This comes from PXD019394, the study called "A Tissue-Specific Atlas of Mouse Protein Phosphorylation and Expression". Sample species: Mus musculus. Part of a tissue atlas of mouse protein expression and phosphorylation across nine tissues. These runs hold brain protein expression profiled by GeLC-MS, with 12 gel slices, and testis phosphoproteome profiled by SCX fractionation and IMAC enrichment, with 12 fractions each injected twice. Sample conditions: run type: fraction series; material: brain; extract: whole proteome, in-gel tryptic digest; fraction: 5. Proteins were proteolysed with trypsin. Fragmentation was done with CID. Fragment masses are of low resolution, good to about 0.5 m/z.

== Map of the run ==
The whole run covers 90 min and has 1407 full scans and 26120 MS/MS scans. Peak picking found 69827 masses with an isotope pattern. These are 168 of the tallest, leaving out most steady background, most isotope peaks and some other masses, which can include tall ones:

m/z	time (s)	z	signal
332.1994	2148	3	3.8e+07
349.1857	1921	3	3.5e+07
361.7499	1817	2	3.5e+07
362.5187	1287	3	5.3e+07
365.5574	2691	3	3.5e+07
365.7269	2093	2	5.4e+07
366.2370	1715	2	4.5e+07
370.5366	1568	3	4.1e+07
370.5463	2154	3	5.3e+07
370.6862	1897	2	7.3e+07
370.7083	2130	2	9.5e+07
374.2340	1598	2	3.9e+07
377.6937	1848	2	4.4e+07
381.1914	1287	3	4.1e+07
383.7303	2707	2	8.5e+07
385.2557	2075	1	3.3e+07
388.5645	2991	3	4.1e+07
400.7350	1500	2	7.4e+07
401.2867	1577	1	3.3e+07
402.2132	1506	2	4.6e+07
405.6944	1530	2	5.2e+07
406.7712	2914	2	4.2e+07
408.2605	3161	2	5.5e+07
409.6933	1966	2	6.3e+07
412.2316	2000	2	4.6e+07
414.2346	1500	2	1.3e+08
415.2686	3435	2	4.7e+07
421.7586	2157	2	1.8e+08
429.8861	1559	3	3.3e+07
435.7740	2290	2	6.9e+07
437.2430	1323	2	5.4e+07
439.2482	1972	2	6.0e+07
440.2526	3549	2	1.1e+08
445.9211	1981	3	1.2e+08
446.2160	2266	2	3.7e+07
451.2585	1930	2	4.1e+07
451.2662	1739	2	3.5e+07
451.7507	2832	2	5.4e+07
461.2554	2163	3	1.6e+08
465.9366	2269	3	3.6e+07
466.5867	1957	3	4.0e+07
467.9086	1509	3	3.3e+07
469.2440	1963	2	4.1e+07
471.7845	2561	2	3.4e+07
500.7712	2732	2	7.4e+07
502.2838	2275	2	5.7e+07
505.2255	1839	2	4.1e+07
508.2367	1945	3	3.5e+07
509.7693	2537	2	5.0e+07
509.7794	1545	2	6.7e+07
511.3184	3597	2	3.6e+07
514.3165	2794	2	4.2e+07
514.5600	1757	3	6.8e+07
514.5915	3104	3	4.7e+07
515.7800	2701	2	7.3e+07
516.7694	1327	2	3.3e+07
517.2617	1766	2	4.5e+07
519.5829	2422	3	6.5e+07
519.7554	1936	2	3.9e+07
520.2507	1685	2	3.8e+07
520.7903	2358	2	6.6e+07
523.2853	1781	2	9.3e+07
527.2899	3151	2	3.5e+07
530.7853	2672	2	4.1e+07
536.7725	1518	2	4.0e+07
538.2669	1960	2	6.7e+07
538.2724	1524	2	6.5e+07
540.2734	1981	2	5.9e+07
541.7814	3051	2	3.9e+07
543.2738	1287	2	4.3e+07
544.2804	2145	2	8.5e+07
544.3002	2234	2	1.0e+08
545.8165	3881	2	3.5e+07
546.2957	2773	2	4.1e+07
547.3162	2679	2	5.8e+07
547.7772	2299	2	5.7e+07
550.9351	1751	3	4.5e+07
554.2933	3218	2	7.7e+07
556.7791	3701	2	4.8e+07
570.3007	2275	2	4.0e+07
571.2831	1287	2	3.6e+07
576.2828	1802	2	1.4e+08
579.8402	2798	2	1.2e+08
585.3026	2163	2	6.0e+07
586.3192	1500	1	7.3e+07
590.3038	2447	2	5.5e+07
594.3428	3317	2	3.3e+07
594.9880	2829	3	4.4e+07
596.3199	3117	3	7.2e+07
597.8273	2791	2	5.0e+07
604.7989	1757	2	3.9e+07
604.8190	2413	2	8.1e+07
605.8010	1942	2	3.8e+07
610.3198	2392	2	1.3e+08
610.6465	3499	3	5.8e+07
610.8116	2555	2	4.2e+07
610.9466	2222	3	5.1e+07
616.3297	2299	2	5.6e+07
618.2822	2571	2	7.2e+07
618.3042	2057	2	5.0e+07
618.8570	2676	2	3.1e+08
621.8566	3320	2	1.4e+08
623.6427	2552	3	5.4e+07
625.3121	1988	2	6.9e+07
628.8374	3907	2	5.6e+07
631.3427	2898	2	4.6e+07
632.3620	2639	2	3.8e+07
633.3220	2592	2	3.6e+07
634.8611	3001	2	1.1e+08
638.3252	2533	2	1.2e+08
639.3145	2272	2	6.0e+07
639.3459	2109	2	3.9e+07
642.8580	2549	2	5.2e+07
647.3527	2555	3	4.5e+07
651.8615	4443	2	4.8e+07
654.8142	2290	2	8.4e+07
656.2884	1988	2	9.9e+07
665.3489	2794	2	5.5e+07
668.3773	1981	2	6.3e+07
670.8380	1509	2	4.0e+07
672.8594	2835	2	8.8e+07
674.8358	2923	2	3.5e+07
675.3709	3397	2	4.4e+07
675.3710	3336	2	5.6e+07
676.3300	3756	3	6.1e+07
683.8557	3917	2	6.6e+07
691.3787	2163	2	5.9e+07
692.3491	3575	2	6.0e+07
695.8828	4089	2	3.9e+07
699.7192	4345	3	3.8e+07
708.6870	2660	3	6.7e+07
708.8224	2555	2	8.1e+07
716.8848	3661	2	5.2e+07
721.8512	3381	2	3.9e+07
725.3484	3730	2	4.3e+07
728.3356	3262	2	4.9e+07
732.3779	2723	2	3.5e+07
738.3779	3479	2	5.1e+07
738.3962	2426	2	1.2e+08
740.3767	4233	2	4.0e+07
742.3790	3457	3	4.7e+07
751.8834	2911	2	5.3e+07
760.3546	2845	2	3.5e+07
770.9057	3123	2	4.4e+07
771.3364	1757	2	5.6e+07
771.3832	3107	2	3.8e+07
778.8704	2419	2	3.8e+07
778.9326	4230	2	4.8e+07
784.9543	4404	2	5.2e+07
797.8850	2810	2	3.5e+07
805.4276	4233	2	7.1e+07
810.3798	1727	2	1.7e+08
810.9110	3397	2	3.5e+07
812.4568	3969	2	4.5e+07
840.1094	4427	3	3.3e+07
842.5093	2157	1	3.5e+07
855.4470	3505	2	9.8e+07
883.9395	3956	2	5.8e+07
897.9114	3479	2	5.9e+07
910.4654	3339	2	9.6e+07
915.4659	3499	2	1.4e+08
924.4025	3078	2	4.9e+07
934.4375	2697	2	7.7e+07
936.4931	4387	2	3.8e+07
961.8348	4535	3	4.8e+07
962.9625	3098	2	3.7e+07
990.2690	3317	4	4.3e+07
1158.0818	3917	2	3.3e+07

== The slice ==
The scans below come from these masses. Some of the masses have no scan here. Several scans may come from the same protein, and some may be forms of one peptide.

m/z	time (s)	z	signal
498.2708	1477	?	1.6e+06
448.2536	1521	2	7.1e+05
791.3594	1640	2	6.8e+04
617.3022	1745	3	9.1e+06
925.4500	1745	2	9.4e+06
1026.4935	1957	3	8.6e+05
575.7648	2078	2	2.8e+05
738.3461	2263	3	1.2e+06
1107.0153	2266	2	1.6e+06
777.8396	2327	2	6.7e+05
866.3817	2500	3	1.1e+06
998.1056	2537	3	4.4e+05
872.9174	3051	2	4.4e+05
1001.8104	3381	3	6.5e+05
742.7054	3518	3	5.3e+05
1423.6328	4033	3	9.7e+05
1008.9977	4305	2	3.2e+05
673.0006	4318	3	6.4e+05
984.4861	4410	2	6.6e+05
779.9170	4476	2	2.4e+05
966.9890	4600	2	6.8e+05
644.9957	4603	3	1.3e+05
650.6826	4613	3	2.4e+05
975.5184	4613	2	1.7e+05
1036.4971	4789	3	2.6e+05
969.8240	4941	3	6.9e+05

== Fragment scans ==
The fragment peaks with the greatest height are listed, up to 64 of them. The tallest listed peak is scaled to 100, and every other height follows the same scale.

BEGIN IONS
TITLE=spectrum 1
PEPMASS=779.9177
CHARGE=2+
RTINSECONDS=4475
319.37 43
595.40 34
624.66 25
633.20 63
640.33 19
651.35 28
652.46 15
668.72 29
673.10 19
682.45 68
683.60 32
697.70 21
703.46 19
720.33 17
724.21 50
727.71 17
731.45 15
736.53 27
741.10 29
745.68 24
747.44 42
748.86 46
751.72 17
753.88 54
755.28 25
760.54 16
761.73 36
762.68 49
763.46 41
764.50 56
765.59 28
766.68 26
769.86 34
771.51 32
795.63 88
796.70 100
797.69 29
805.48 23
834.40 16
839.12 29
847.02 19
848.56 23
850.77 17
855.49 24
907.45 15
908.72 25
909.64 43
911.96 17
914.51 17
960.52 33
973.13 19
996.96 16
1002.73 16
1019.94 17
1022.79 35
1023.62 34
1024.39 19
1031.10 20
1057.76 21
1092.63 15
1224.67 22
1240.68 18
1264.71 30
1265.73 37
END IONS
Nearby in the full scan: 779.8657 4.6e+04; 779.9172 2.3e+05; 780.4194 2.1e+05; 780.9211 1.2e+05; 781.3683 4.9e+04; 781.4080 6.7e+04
Assignments: {"319.37": "y_3 +TAK", "595.40": "y_5 +YI", "682.45": "y_6 +S", "795.63": "y_7 +L", "908.72": "y_8 +I", "1022.79": "y_9 +N", "1264.71": "y_11 +NQ", "633.20": "y_11^2", "651.35": "b_5", "764.50": "b_6 +I", "1240.68": "b_10", "652.46": "b_5 M+1", "683.60": "y_6 M+1", "765.59": "b_6 M+1"}
Suggested sequence: FFNQNILSYITAK (almost certain)

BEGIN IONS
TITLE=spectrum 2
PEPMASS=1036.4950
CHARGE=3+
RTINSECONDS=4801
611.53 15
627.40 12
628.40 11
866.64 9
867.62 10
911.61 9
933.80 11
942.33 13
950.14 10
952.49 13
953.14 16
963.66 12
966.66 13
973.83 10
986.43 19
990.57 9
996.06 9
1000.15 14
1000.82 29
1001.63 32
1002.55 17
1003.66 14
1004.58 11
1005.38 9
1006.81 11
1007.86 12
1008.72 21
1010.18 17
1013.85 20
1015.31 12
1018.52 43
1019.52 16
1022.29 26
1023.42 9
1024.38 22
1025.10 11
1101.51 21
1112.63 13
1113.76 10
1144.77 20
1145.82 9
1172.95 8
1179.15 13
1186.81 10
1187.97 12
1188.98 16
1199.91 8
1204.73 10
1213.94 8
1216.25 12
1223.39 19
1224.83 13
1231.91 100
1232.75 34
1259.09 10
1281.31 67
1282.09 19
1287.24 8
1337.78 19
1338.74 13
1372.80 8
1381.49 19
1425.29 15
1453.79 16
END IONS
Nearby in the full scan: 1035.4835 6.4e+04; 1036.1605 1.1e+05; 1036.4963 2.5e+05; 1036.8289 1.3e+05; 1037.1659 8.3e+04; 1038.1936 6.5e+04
Assignments: {"1101.51": "y_19^2", "1231.91": "y_22^2 +SSS", "1281.31": "y_23^2 +V", "1425.29": "y_26^2 +SSL", "1453.79": "y_27^2 +G", "627.40": "y_5-NH3 or b_7-H2O"}
Suggested sequence: NSGSSLVSSSSASSN(deam)LSHLEEDTWILWGR (about even); NSGSSLVSSSSASSNLSHLEEDTWILWGR as its M+1 isotope (less likely)
Deamidation and a 13C precursor both add about 1 Da.

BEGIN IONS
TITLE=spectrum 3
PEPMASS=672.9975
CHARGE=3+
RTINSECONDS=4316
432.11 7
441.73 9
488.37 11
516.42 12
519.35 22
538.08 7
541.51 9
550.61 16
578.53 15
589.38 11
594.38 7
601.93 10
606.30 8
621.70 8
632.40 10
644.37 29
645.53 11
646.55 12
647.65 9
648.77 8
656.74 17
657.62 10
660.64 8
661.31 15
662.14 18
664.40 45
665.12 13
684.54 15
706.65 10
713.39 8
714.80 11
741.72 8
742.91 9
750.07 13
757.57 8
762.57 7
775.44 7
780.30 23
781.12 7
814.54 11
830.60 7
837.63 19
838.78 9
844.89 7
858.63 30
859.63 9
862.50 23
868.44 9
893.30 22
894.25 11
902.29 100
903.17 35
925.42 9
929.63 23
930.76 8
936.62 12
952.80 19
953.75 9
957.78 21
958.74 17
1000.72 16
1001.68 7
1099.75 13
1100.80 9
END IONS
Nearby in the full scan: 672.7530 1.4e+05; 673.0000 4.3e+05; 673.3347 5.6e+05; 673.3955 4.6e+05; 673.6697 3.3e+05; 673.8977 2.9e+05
Assignments: {"519.35": "y_4", "632.40": "y_5 +L", "862.50": "y_7 +TE", "621.70": "y_10^2 +HLE", "656.74": "y_11^2 +A", "706.65": "y_12^2 +V", "837.63": "y_14^2 +DF", "902.29": "y_15^2 +E", "952.80": "y_16^2 +T", "606.30": "b_5", "578.53": "b_10^2", "750.07": "b_13^2 +TEL", "814.54": "b_14^2 +E"}
Suggested sequence: LTEDFVAHLETELEQSR (almost certain)

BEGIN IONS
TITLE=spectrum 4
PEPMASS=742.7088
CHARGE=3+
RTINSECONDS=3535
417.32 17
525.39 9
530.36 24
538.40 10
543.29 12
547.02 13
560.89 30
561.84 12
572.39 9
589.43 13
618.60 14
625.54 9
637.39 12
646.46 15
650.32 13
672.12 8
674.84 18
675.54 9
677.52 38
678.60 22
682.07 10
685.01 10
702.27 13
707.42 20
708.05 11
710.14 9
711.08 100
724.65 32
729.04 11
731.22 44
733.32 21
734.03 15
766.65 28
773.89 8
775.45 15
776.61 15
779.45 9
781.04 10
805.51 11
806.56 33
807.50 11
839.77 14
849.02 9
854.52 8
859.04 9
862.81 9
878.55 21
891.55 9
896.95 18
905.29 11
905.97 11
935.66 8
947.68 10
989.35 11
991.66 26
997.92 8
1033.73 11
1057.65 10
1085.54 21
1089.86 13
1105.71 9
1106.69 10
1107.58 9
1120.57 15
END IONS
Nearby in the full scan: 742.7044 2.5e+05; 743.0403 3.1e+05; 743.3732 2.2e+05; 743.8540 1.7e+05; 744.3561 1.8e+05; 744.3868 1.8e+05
Assignments: {"417.32": "y_3 +KNR", "530.36": "y_4 +I", "878.55": "y_7 +FSN", "991.66": "y_8 +I", "805.51": "y_13^2", "618.60": "b_10^2", "674.84": "b_11^2 +I", "849.02": "b_14^2 +FSN", "589.43": "a_5"}
Suggested sequence: KLM(ox)LDTWN(deam)ESIFSNIKNR (about even)

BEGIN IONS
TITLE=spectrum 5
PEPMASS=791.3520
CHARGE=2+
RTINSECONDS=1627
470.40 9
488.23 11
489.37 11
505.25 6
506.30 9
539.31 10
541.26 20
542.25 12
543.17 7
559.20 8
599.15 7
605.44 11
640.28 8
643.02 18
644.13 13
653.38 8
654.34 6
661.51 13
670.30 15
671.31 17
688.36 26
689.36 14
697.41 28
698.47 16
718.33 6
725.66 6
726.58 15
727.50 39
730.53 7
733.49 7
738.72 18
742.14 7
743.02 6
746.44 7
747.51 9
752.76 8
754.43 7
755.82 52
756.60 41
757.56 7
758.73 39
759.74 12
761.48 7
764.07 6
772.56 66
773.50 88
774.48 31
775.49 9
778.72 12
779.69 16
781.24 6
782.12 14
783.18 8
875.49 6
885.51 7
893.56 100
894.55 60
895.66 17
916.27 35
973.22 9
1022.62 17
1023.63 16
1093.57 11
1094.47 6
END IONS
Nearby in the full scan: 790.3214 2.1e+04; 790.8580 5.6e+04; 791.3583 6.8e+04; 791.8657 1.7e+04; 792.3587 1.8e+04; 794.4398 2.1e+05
Assignments: {"539.31": "y_4", "640.28": "y_5 +T", "697.41": "y_6 +G", "893.56": "y_8 +PV", "1022.62": "y_9 +E", "1093.57": "y_10 +A", "726.58": "y_13^2 +DEN", "488.23": "b_4", "559.20": "b_5 +A", "688.36": "b_6 +E", "875.49": "y_8-H2O", "541.26": "b_5-H2O", "670.30": "b_6-H2O", "671.31": "b_6-NH3", "782.12": "precursor-H2O^2", "689.36": "b_6 M+1", "698.47": "y_6 M+1", "894.55": "y_8 M+1", "1094.47": "y_10 M+1"}
Suggested sequence: EDENAEPVGTTYQK as its M+1 isotope (about even); EDEN(deam)AEPVGTTYQK (less likely)

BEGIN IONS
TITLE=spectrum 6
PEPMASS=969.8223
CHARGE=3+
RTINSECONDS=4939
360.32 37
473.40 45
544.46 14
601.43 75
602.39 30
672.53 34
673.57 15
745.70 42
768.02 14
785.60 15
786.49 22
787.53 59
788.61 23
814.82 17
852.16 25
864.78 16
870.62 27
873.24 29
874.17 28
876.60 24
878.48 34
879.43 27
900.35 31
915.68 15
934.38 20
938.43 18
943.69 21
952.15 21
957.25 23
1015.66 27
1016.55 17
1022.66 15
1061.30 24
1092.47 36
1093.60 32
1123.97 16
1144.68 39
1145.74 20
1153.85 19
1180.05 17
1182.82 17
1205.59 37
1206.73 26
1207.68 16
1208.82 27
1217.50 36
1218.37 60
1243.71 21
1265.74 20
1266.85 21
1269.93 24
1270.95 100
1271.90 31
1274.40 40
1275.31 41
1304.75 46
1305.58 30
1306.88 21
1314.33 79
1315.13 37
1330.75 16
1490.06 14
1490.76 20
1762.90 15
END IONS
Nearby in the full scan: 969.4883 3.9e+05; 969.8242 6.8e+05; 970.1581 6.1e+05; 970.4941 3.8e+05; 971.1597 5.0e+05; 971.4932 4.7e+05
Assignments: {"360.32": "y_3 +GQR", "473.40": "y_4 +I", "544.46": "y_5 +A", "601.43": "y_6 +G", "672.53": "y_7 +A", "787.53": "y_8 +D", "1015.66": "y_10 +DI", "1144.68": "y_11 +E", "1243.71": "y_12 +V", "1330.75": "y_13 +S", "878.48": "b_8", "1205.59": "b_11 +DVI", "1304.75": "b_12 +V", "745.70": "b_14^2 +NA", "1762.90": "b_17 +SSV", "1153.85": "b_22^2", "1217.50": "b_24^2 +GA", "1274.40": "b_25^2 +I", "873.24": "b_17-H2O^2", "1208.82": "b_24-H2O^2", "602.39": "y_6 M+1", "673.57": "y_7 M+1", "788.61": "y_8 M+1", "1016.55": "y_10 M+1", "1145.74": "y_11 M+1", "1206.73": "b_11 M+1", "1305.58": "b_12 M+1"}
Suggested sequence: VAEFFQGVDVIVNASSVEDIDAGAIGQR as its M+1 isotope (about even); VAEFFQGVDVIVN(deam)ASSVEDIDAGAIGQR (less likely)
Deamidation and a 13C precursor both add about 1 Da.

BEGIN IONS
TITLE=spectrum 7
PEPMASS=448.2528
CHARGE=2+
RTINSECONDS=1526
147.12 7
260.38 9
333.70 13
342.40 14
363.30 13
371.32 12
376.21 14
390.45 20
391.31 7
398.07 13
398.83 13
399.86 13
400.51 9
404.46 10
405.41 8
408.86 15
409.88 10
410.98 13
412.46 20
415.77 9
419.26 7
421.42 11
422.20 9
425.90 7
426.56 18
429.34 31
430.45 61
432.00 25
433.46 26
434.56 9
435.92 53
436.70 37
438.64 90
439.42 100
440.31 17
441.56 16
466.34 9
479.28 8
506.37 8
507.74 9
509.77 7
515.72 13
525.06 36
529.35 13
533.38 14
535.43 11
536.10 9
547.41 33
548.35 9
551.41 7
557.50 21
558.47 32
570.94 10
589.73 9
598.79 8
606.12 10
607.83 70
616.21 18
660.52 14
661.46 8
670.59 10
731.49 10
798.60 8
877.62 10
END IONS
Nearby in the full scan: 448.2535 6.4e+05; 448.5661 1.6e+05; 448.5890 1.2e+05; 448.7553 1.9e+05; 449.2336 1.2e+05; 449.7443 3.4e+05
Assignments: {"147.12": "y_1 +K", "260.38": "y_2 +I", "533.38": "y_5 +TAT", "371.32": "y_7^2 +AH", "798.60": "y_8 +G", "399.86": "y_8^2", "363.30": "b_4", "535.43": "b_6 +TA", "439.42": "precursor-H2O^2"}
Suggested sequence: PGAHTATIK (almost certain)

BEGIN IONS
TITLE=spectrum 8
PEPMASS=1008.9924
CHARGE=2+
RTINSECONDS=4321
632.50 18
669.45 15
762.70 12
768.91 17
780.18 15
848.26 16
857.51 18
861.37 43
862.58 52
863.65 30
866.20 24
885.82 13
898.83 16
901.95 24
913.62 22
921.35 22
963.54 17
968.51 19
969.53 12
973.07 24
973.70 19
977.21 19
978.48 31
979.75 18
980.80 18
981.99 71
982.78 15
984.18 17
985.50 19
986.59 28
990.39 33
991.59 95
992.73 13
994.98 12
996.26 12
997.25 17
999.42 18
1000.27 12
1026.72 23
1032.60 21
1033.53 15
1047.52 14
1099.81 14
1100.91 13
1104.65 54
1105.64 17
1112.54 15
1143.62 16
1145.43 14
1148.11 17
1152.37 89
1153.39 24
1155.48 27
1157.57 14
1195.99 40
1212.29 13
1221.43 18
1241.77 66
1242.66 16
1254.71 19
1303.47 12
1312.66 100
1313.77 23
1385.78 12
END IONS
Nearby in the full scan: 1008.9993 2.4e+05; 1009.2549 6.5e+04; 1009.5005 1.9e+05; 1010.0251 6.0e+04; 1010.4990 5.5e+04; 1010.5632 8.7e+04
Assignments: {"632.50": "y_5", "862.58": "y_7 +TE", "991.59": "y_8 +E", "1104.65": "y_9 +L", "1241.77": "y_10 +H", "1312.66": "y_11 +A", "780.18": "y_13^2 +FV", "913.62": "b_8", "1026.72": "b_9 +L", "1385.78": "b_12 +ETE", "863.65": "y_7 M+1", "992.73": "y_8 M+1", "1105.64": "y_9 M+1", "1242.66": "y_10 M+1", "1313.77": "y_11 M+1"}
Suggested sequence: LTEDFVAHLETELEQSR (almost certain)

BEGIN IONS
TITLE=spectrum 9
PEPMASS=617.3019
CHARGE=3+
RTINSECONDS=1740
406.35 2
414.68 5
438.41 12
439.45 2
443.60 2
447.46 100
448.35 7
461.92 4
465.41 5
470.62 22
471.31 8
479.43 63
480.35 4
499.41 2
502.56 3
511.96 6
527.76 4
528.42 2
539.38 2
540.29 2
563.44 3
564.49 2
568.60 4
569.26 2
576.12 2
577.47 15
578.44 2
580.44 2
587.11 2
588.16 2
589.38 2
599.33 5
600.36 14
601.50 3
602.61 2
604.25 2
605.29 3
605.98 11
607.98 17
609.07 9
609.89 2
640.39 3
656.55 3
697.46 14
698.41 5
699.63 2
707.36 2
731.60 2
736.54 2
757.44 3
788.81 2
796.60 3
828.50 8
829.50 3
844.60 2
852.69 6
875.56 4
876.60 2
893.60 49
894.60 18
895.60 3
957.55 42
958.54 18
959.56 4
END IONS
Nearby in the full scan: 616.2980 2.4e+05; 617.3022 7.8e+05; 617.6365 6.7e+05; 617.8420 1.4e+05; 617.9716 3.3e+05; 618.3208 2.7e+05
Assignments: {"438.41": "y_3 +YQK", "640.39": "y_5 +TT", "697.46": "y_6 +G", "796.60": "y_7 +V", "893.60": "y_8 +P", "447.46": "y_8^2", "511.96": "y_9^2 +E", "757.44": "b_6", "828.50": "b_7 +A", "957.55": "b_8 +E", "479.43": "b_8^2", "577.47": "b_10^2 +PV", "605.98": "b_11^2 +G", "656.55": "b_12^2 +T", "852.69": "b_15^2 +TYQ", "875.56": "y_8-H2O", "470.62": "b_8-H2O^2 or b_8-NH3^2", "439.45": "y_3 M+1", "698.41": "y_6 M+1", "829.50": "b_7 M+1", "876.60": "y_8-H2O M+1", "894.60": "y_8 M+1", "958.54": "b_8 M+1"}
Suggested sequence: LREDENAEPVGTTYQK (almost certain)

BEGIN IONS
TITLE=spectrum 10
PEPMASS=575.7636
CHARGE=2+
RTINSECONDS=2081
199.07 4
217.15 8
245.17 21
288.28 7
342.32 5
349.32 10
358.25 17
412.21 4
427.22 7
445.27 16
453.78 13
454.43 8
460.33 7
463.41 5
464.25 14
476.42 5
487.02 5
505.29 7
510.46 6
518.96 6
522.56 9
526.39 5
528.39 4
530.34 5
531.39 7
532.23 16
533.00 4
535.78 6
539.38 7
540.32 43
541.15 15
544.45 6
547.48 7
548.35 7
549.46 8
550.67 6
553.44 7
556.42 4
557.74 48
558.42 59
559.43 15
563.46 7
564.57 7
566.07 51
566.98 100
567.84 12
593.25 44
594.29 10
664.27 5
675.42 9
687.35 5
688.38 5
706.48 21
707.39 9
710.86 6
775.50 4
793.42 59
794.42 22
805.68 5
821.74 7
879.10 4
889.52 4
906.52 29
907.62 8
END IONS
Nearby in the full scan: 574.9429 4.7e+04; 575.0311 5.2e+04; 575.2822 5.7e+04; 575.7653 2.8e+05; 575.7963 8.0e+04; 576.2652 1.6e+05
Assignments: {"349.32": "y_3 +SSR", "464.25": "y_4 +D", "593.25": "y_5 +E", "706.48": "y_6 +L", "793.42": "y_7 +S", "906.52": "y_8 +L", "453.78": "y_8^2", "245.17": "b_2 +DE", "358.25": "b_3 +L", "445.27": "b_4 +S", "558.42": "b_5 +L", "687.35": "b_6 +E", "775.50": "y_7-H2O", "427.22": "b_4-H2O", "540.32": "b_5-H2O", "217.15": "a_2", "530.34": "a_5", "566.98": "precursor-H2O^2", "541.15": "b_5-H2O M+1", "559.43": "b_5 M+1", "594.29": "y_5 M+1", "707.39": "y_6 M+1", "794.42": "y_7 M+1", "907.62": "y_8 M+1"}
Suggested sequence: DELSLEDSSR (almost certain)

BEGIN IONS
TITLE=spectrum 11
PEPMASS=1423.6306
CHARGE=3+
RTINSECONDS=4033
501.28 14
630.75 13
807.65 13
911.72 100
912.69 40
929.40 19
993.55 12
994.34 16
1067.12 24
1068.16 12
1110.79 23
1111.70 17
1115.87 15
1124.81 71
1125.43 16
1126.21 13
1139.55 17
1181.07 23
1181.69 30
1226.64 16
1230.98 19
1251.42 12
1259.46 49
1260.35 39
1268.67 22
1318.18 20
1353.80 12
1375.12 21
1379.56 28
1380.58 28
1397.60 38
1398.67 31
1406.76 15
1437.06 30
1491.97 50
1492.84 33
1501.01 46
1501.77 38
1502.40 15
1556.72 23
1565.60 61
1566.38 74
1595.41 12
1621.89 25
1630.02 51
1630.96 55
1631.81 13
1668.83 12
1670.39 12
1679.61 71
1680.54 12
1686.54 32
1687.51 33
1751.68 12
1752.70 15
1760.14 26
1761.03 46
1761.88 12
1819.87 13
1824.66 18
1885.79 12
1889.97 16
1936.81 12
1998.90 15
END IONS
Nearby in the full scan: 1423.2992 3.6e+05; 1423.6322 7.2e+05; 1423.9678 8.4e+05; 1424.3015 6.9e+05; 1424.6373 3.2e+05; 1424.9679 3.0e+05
Assignments: {"501.28": "y_4", "911.72": "y_8", "1226.64": "y_11 +DAQ(deam)", "807.65": "y_15^2", "929.40": "y_17^2 +DE", "1181.69": "y_21^2", "1230.98": "y_22^2 +V", "1259.46": "y_23^2 +G", "1437.06": "y_26^2 +PEQ", "1501.01": "y_27^2 +E", "1565.60": "y_28^2 +E", "1630.02": "y_29^2 +E", "1686.54": "y_30^2 +L", "1760.14": "y_31^2 +F", "1824.66": "y_32^2 +E", "1318.18": "y_35^3 +SSE", "1139.55": "b_10", "1268.67": "b_11 +E", "1397.60": "b_12 +E", "1751.68": "b_15 +PEQ", "1679.61": "b_30^2", "1556.72": "y_28-H2O^2", "1124.81": "y_20^2 or y_30^3", "912.69": "y_8 M+1", "1398.67": "b_12 M+1", "1752.70": "b_15 M+1"}
Suggested sequence: TSESSEEFLEEEPEQGVIDFEDESGDKDAQ(deam)PALETQPR (highly likely)

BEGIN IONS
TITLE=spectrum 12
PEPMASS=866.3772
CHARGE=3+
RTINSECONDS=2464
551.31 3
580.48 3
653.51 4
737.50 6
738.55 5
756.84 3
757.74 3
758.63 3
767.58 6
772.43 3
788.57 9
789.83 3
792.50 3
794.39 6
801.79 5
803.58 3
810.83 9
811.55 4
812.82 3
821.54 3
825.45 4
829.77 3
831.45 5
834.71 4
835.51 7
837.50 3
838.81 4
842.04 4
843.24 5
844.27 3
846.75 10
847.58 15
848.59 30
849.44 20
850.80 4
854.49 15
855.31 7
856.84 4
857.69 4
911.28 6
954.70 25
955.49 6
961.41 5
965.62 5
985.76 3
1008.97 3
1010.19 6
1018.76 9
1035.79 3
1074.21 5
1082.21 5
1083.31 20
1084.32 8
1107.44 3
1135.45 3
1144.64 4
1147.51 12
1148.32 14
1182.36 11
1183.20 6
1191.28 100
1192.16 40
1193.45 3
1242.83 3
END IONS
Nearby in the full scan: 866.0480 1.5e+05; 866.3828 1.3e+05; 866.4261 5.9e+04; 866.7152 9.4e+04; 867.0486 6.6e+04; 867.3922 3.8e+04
Assignments: {"811.55": "y_14^2", "846.75": "y_15^2 +A", "954.70": "y_17^2 +SE", "1083.31": "y_19^2 +EQ", "1148.32": "y_20^2 +E", "1191.28": "y_21^2 +S", "1018.76": "b_18^2 or y_18^2"}
Suggested sequence: SQSEEQSEASSEHLEQ(deam)FTQSAEK (about even); SQSEEQSEASSEHLEQFTQ(deam)SAEK (less likely); SQSEEQSEASSEHLEQFTQSAEK as its M+1 isotope (less likely)

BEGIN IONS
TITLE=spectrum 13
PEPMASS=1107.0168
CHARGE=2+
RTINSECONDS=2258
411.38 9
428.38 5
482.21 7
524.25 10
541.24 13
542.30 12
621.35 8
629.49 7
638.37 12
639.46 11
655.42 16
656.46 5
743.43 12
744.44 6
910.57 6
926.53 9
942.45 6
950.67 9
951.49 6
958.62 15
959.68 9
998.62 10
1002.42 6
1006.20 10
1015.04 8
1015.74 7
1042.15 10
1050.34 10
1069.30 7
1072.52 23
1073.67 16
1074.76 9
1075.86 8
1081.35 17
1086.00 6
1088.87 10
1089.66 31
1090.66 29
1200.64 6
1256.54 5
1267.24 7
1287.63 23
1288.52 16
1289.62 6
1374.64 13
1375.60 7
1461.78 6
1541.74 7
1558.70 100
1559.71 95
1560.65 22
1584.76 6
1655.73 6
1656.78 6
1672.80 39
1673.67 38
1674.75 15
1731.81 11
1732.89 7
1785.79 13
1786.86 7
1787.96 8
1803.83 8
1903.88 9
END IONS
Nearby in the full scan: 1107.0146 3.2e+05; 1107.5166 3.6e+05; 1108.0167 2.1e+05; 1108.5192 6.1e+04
Assignments: {"411.38": "y_3 +TYK", "482.21": "y_4 +A", "629.49": "y_5 +F", "743.43": "y_6 +N", "958.62": "y_8 +SQ", "1072.52": "y_9 +N", "1200.64": "y_10 +Q", "1287.63": "y_11 +S", "1374.64": "y_12 +S", "1461.78": "y_13 +S", "1558.70": "y_14 +P", "1672.80": "y_15 +N", "950.67": "y_17^2 +NI", "1050.34": "y_19^2 +AQ", "428.38": "b_4", "541.24": "b_5 +I", "655.42": "b_6 +N", "926.53": "b_9 +PSS", "1584.76": "b_15", "1731.81": "b_16 +F", "1903.88": "b_18 +AT", "1541.74": "y_14-NH3", "1655.73": "y_15-NH3", "524.25": "b_5-NH3", "638.37": "b_6-NH3", "1785.79": "y_16 or b_17-NH3", "656.46": "b_6 M+1", "744.44": "y_6 M+1", "959.68": "y_8 M+1", "1073.67": "y_9 M+1", "1288.52": "y_11 M+1", "1375.60": "y_12 M+1", "1559.71": "y_14 M+1", "1656.78": "y_15-NH3 M+1", "1673.67": "y_15 M+1", "1732.89": "b_16 M+1"}
Suggested sequence: NAQNINPSSSQNSQNFATYK (almost certain)

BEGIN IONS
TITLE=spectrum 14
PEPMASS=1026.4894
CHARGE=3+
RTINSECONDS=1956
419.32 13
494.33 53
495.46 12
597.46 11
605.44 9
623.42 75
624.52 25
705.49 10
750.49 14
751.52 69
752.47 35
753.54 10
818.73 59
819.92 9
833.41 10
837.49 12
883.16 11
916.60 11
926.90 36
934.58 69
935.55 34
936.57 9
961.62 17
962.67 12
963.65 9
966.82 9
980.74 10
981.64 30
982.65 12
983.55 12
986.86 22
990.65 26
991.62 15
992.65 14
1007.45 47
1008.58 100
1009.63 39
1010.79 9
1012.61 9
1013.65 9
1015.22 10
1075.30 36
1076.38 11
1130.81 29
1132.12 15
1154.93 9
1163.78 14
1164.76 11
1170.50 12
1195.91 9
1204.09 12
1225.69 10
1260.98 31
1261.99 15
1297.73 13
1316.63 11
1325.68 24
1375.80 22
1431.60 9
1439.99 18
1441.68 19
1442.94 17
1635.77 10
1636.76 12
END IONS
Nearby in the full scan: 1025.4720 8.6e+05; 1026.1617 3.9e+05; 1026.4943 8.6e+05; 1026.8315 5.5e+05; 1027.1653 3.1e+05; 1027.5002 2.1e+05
Assignments: {"597.46": "y_5", "751.52": "y_7 +PG", "1636.76": "y_15", "818.73": "y_15^2", "926.90": "y_17^2 +SE", "1075.30": "y_20^2 +TPV", "1260.98": "y_23^2 +NEQ", "1325.68": "y_24^2 +E", "1439.99": "y_26^2 +EV", "1225.69": "b_11", "1441.68": "b_13 +SE", "1007.45": "y_10-NH3", "752.47": "y_7 M+1"}
Suggested sequence: AKEVENEQTPVSEPEEEKGSQ(deam)PGPPVER (more likely than not)

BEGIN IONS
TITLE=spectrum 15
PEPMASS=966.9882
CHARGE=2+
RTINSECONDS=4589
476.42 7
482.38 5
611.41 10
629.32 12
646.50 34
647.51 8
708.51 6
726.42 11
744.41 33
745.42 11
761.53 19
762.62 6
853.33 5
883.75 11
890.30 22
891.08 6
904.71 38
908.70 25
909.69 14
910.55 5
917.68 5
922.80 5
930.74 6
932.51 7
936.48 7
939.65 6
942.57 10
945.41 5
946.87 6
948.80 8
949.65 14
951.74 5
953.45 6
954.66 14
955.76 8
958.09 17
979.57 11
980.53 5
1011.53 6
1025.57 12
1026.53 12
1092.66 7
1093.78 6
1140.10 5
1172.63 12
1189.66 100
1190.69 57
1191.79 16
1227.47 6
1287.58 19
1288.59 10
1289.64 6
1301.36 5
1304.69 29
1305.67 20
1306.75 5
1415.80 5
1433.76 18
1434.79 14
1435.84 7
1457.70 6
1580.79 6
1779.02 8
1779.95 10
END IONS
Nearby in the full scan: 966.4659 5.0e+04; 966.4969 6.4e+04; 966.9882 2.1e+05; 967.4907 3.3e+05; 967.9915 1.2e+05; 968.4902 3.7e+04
Assignments: {"476.42": "y_4", "646.50": "y_6 +GL", "761.53": "y_7 +D", "908.70": "y_8 +F", "979.57": "y_9 +A", "1092.66": "y_10 +L", "1189.66": "y_11 +P", "1304.69": "y_12 +D", "1433.76": "y_13 +E", "1580.79": "y_14 +F", "1779.02": "y_16 +PT", "890.30": "y_16^2", "629.32": "b_6", "744.41": "b_7 +D", "954.66": "b_9 +PL", "1025.57": "b_10 +A", "1172.63": "b_11 +F", "1287.58": "b_12 +D", "1457.70": "b_14 +GL", "1415.80": "y_13-H2O", "708.51": "y_13-H2O^2", "482.38": "b_5-H2O", "611.41": "b_6-H2O", "726.42": "b_7-H2O", "936.48": "b_9-H2O", "958.09": "precursor-H2O^2", "647.51": "y_6 M+1", "745.42": "b_7 M+1", "762.62": "y_7 M+1", "909.69": "y_8 M+1", "955.76": "b_9 M+1", "980.53": "y_9 M+1", "1093.78": "y_10 M+1", "1190.69": "y_11 M+1", "1288.59": "b_12 M+1", "1305.67": "y_12 M+1", "1434.79": "y_13 M+1", "1779.95": "y_16 M+1"}
Suggested sequence: GPPTFEDPLAFDGLSLTR (almost certain)

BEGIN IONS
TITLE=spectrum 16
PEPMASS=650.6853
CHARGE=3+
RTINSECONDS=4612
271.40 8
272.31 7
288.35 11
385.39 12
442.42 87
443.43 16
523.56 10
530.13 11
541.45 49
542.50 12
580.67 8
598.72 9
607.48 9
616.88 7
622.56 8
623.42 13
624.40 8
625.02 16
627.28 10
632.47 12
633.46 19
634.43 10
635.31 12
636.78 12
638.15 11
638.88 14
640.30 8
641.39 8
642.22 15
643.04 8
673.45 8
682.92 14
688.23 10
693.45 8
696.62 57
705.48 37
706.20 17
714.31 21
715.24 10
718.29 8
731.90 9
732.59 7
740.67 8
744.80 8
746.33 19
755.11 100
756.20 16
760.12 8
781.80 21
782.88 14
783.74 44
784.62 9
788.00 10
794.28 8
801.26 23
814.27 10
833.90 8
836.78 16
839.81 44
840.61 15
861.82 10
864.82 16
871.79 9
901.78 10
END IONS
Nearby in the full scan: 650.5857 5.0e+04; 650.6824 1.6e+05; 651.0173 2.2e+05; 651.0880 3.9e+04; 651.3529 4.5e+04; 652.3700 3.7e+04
Assignments: {"385.39": "y_3 +LPR", "442.42": "y_4 +G", "541.45": "y_5 +V", "271.40": "y_5^2", "636.78": "y_12^2", "705.48": "b_13^2", "755.11": "b_14^2 +V", "783.74": "b_15^2 +G", "839.81": "b_16^2 +L", "696.62": "b_13-H2O^2", "443.43": "y_4 M+1", "542.50": "y_5 M+1"}
Suggested sequence: FIGFTLGQDTDTLVGLPR (almost certain)

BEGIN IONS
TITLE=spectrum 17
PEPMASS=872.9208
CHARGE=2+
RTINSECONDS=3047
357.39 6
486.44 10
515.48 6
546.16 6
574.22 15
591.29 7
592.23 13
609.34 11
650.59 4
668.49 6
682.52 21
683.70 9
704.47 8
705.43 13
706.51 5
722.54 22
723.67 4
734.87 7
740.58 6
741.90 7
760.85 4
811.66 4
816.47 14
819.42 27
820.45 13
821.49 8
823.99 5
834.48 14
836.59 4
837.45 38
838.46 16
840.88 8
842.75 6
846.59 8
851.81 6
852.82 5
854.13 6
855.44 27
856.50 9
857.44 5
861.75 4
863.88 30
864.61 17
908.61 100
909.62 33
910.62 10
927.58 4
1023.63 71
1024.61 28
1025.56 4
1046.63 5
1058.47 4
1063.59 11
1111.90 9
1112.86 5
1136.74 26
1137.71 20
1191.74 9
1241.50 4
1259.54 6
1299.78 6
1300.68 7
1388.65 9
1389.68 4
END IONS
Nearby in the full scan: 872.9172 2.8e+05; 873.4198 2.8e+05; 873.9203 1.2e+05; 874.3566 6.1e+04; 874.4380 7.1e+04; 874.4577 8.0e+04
Assignments: {"357.39": "y_3 +PLK", "486.44": "y_4 +E", "682.52": "y_6 +PV", "811.66": "y_7 +E", "908.61": "y_8 +P", "1023.63": "y_9 +D", "1136.74": "y_10 +I", "1299.78": "y_11 +Y", "650.59": "y_11^2", "609.34": "b_5", "722.54": "b_6 +I", "837.45": "b_7 +D", "1063.59": "b_9 +PE", "1259.54": "b_11 +PV", "1388.65": "b_12 +E", "591.29": "b_5-H2O", "592.23": "b_5-NH3", "704.47": "b_6-H2O", "705.43": "b_6-NH3", "819.42": "b_7-H2O", "1046.63": "b_9-NH3", "863.88": "precursor-H2O^2", "683.70": "y_6 M+1", "706.51": "b_6-NH3 M+1", "723.67": "b_6 M+1", "838.46": "b_7 M+1", "909.62": "y_8 M+1", "1024.61": "y_9 M+1", "1137.71": "y_10 M+1", "1389.68": "b_12 M+1"}
Suggested sequence: QDDSYIDPEPVEPLK (almost certain)

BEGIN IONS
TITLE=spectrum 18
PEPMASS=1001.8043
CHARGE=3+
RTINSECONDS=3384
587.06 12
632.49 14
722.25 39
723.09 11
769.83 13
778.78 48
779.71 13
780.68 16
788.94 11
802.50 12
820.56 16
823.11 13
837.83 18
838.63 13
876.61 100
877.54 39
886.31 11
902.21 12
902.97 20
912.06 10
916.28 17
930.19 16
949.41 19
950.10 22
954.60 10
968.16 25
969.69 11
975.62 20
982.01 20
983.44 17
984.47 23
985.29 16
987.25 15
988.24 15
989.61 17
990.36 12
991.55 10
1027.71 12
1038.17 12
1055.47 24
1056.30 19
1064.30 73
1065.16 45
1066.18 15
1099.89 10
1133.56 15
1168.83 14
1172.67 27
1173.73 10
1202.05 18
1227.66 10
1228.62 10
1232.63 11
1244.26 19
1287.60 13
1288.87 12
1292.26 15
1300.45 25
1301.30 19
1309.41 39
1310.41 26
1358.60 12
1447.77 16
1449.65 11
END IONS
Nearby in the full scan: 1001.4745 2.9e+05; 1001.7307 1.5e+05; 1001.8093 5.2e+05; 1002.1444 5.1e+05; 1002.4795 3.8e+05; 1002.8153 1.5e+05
Assignments: {"876.61": "y_8", "1172.67": "y_11 +PAQ", "1287.60": "y_12 +D", "1447.77": "y_13 +C(cam)", "837.83": "y_15^2 +NI", "722.25": "b_13^2", "778.78": "b_14^2 +I", "1064.30": "b_19^2", "1309.41": "b_23^2", "877.54": "y_8 M+1", "1173.73": "y_11 M+1"}
Suggested sequence: SFQ(deam)ALHTANQMVNIC(cam)DPAQPETYPAAK (less likely); SFQALHTAN(deam)QMVNIC(cam)DPAQPETYPAAK (less likely); SFQALHTANQ(deam)MVNIC(cam)DPAQPETYPAAK (less likely)
Same sequence; the site is what is uncertain.

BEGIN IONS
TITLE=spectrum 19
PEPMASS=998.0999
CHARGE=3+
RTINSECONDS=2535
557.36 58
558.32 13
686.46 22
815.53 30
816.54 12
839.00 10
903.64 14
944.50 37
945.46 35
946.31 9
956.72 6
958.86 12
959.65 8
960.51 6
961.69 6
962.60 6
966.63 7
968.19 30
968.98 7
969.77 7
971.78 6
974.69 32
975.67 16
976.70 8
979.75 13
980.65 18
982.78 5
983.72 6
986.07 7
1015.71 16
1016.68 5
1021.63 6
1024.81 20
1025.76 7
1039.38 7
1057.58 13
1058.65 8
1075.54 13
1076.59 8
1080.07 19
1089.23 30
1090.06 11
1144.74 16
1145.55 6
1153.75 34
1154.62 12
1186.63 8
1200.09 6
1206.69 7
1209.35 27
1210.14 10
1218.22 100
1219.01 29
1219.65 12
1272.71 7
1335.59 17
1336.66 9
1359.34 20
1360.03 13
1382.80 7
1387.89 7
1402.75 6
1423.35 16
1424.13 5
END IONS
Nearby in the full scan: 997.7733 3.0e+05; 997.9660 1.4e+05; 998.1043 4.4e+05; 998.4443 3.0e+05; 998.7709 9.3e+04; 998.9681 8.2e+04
Assignments: {"557.36": "y_6", "686.46": "y_7 +E", "815.53": "y_8 +E", "944.50": "y_9 +E", "1057.58": "y_10 +L", "1186.63": "y_11 +E", "1015.71": "b_9", "1144.74": "b_10 +Q(deam)", "1402.75": "b_12 +EE", "968.19": "b_16^2", "1153.75": "b_19^2 +LEE", "1360.03": "b_23^2", "980.65": "y_17-H2O^2", "558.32": "y_6 M+1", "816.54": "y_8 M+1", "1016.68": "b_9 M+1", "1058.65": "y_10 M+1", "1145.55": "b_10 M+1"}
Suggested sequence: VTEGTIREEQ(deam)EEC(cam)DEELEEEPGQGAK (about even); VTEGTIR(cit)EEQEEC(cam)DEELEEEPGQGAK (less likely); VTEGTIREEQEEC(cam)DEELEEEPGQGAK as its M+1 isotope (less likely)

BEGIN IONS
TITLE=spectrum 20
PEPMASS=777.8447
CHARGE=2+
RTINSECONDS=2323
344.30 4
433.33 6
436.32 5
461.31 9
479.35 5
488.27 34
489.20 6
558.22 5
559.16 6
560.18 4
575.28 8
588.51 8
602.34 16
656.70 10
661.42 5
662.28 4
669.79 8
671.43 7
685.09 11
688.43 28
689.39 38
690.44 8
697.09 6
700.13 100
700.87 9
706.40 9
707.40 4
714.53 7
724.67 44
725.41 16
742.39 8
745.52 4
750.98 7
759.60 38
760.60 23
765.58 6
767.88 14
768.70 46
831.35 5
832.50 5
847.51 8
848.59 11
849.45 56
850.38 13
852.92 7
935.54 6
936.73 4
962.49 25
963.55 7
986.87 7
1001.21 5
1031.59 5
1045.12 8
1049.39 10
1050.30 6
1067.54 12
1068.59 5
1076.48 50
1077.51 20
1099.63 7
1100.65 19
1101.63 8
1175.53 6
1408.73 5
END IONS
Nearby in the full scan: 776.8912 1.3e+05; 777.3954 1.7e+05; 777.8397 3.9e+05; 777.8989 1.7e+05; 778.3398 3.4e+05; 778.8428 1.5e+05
Assignments: {"488.27": "y_4", "602.34": "y_5 +N", "689.39": "y_6 +S", "849.45": "y_7 +C(cam)", "962.49": "y_8 +L", "1076.48": "y_9 +N", "1175.53": "y_10 +V", "588.51": "y_10^2", "669.79": "y_11^2 +Y", "479.35": "b_4", "706.40": "b_6 +NL", "1067.54": "b_9 +C(cam)SN", "671.43": "y_6-H2O", "831.35": "y_7-H2O", "461.31": "b_4-H2O", "575.28": "b_5-H2O", "688.43": "b_6-H2O", "935.54": "b_8-H2O", "768.70": "precursor-H2O^2", "489.20": "y_4 M+1", "690.44": "y_6 M+1", "707.40": "b_6 M+1", "850.38": "y_7 M+1", "936.73": "b_8-H2O M+1", "963.55": "y_8 M+1", "1068.59": "b_9 M+1", "1077.51": "y_9 M+1"}
Suggested sequence: ESYVNLC(cam)SNPEDK (almost certain)

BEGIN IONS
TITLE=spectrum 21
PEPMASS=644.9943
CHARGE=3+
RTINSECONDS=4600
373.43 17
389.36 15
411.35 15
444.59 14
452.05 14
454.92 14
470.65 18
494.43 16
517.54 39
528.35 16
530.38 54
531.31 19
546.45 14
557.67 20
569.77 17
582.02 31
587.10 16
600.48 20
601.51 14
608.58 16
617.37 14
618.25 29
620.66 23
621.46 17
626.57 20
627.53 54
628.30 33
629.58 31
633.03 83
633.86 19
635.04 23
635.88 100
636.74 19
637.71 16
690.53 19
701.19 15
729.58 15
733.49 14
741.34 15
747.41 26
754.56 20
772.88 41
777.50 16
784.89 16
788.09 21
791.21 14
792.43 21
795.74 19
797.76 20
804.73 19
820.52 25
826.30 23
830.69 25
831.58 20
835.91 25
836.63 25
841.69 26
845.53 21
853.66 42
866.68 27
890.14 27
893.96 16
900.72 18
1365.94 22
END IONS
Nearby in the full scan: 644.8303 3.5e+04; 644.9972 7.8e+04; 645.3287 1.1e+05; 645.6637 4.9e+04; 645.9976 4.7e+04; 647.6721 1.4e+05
Assignments: {"389.36": "y_3 +LTR", "454.92": "y_8^2", "791.21": "y_14^2", "841.69": "y_15^2 +T", "890.14": "y_16^2 +P", "729.58": "b_14^2", "772.88": "b_15^2 +S", "820.52": "b_16-H2O^2"}
Suggested sequence: GPPTFEDPLAFDGLSLTR (highly likely)

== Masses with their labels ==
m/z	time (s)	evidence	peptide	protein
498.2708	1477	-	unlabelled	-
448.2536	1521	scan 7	PGAHTATIK	Gria2
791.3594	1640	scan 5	EDENAEPVGTTYQK as its M+1 isotope (uncertain)	Dbn1, if the peptide is right
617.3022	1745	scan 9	LREDENAEPVGTTYQK	Dbn1
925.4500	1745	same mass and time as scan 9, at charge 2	LREDENAEPVGTTYQK	Dbn1
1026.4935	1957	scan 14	AKEVENEQTPVSEPEEEKGSQ(deam)PGPPVER (uncertain)	Epb41l2, if the peptide is right
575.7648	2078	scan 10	DELSLEDSSR	Stim2
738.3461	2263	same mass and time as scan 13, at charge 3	NAQNINPSSSQNSQNFATYK	Gria2
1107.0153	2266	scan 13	NAQNINPSSSQNSQNFATYK	Gria2
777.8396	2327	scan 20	ESYVNLC(cam)SNPEDK	Cul5
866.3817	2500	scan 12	SQSEEQSEASSEHLEQ(deam)FTQSAEK (modification uncertain)	Fam169a
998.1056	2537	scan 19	VTEGTIREEQ(deam)EEC(cam)DEELEEEPGQGAK (modification uncertain)	Epb41l2
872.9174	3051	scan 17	QDDSYIDPEPVEPLK	Osbpl8
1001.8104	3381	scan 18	SFQ(deam)ALHTANQMVNIC(cam)DPAQPETYPAAK (only a guess)	Man2c1, if the peptide is right
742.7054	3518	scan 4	KLM(ox)LDTWN(deam)ESIFSNIKNR (only a guess)	Cul5, if the peptide is right
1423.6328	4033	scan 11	TSESSEEFLEEEPEQGVIDFEDESGDKDAQ(deam)PALETQPR	Fam169a
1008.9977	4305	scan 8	LTEDFVAHLETELEQSR	Evi5l
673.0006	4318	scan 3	LTEDFVAHLETELEQSR	Evi5l
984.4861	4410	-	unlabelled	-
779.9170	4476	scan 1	FFNQNILSYITAK	Strip2
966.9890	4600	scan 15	GPPTFEDPLAFDGLSLTR	Evi5l
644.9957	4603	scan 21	GPPTFEDPLAFDGLSLTR	Evi5l
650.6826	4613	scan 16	FIGFTLGQDTDTLVGLPR	Strip2
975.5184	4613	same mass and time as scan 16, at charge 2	FIGFTLGQDTDTLVGLPR	Strip2
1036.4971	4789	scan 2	NSGSSLVSSSSASSN(deam)LSHLEEDTWILWGR (only a guess)	Evi5l, if the peptide is right
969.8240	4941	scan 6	VAEFFQGVDVIVNASSVEDIDAGAIGQR as its M+1 isotope (uncertain)	Dbn1

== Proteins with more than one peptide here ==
- Scans 1 and 16: 2 peptides of Striatin-interacting proteins 2 (Strip2, Q8C9H6). These scans cover residues 450-467 and 622-634 of its 844 residues.
- Scans 3, 8, 15 and 21: 2 peptides of Ecotropic viral integration site 5 like (Evi5l, H3BKQ3). These scans cover residues 463-479 and 719-736 of its 808 residues. Scan 2 may belong here too.
- Scans 6 and 9: 2 peptides of Drebrin (Dbn1, Q9QXS6). These scans cover residues 105-132 and 150-165 of its 706 residues. Scan 5 may belong here too.
- Scans 7 and 13: 2 peptides of Glutamate receptor 2 (Gria2, P23819). These scans cover residues 286-294 and 851-870 of its 883 residues.
- Scans 11 and 12: 2 peptides of Soluble lamin-associated protein of 75 kDa (Fam169a, Q5XG69). These scans cover residues 373-410 and 604-626 of its 665 residues.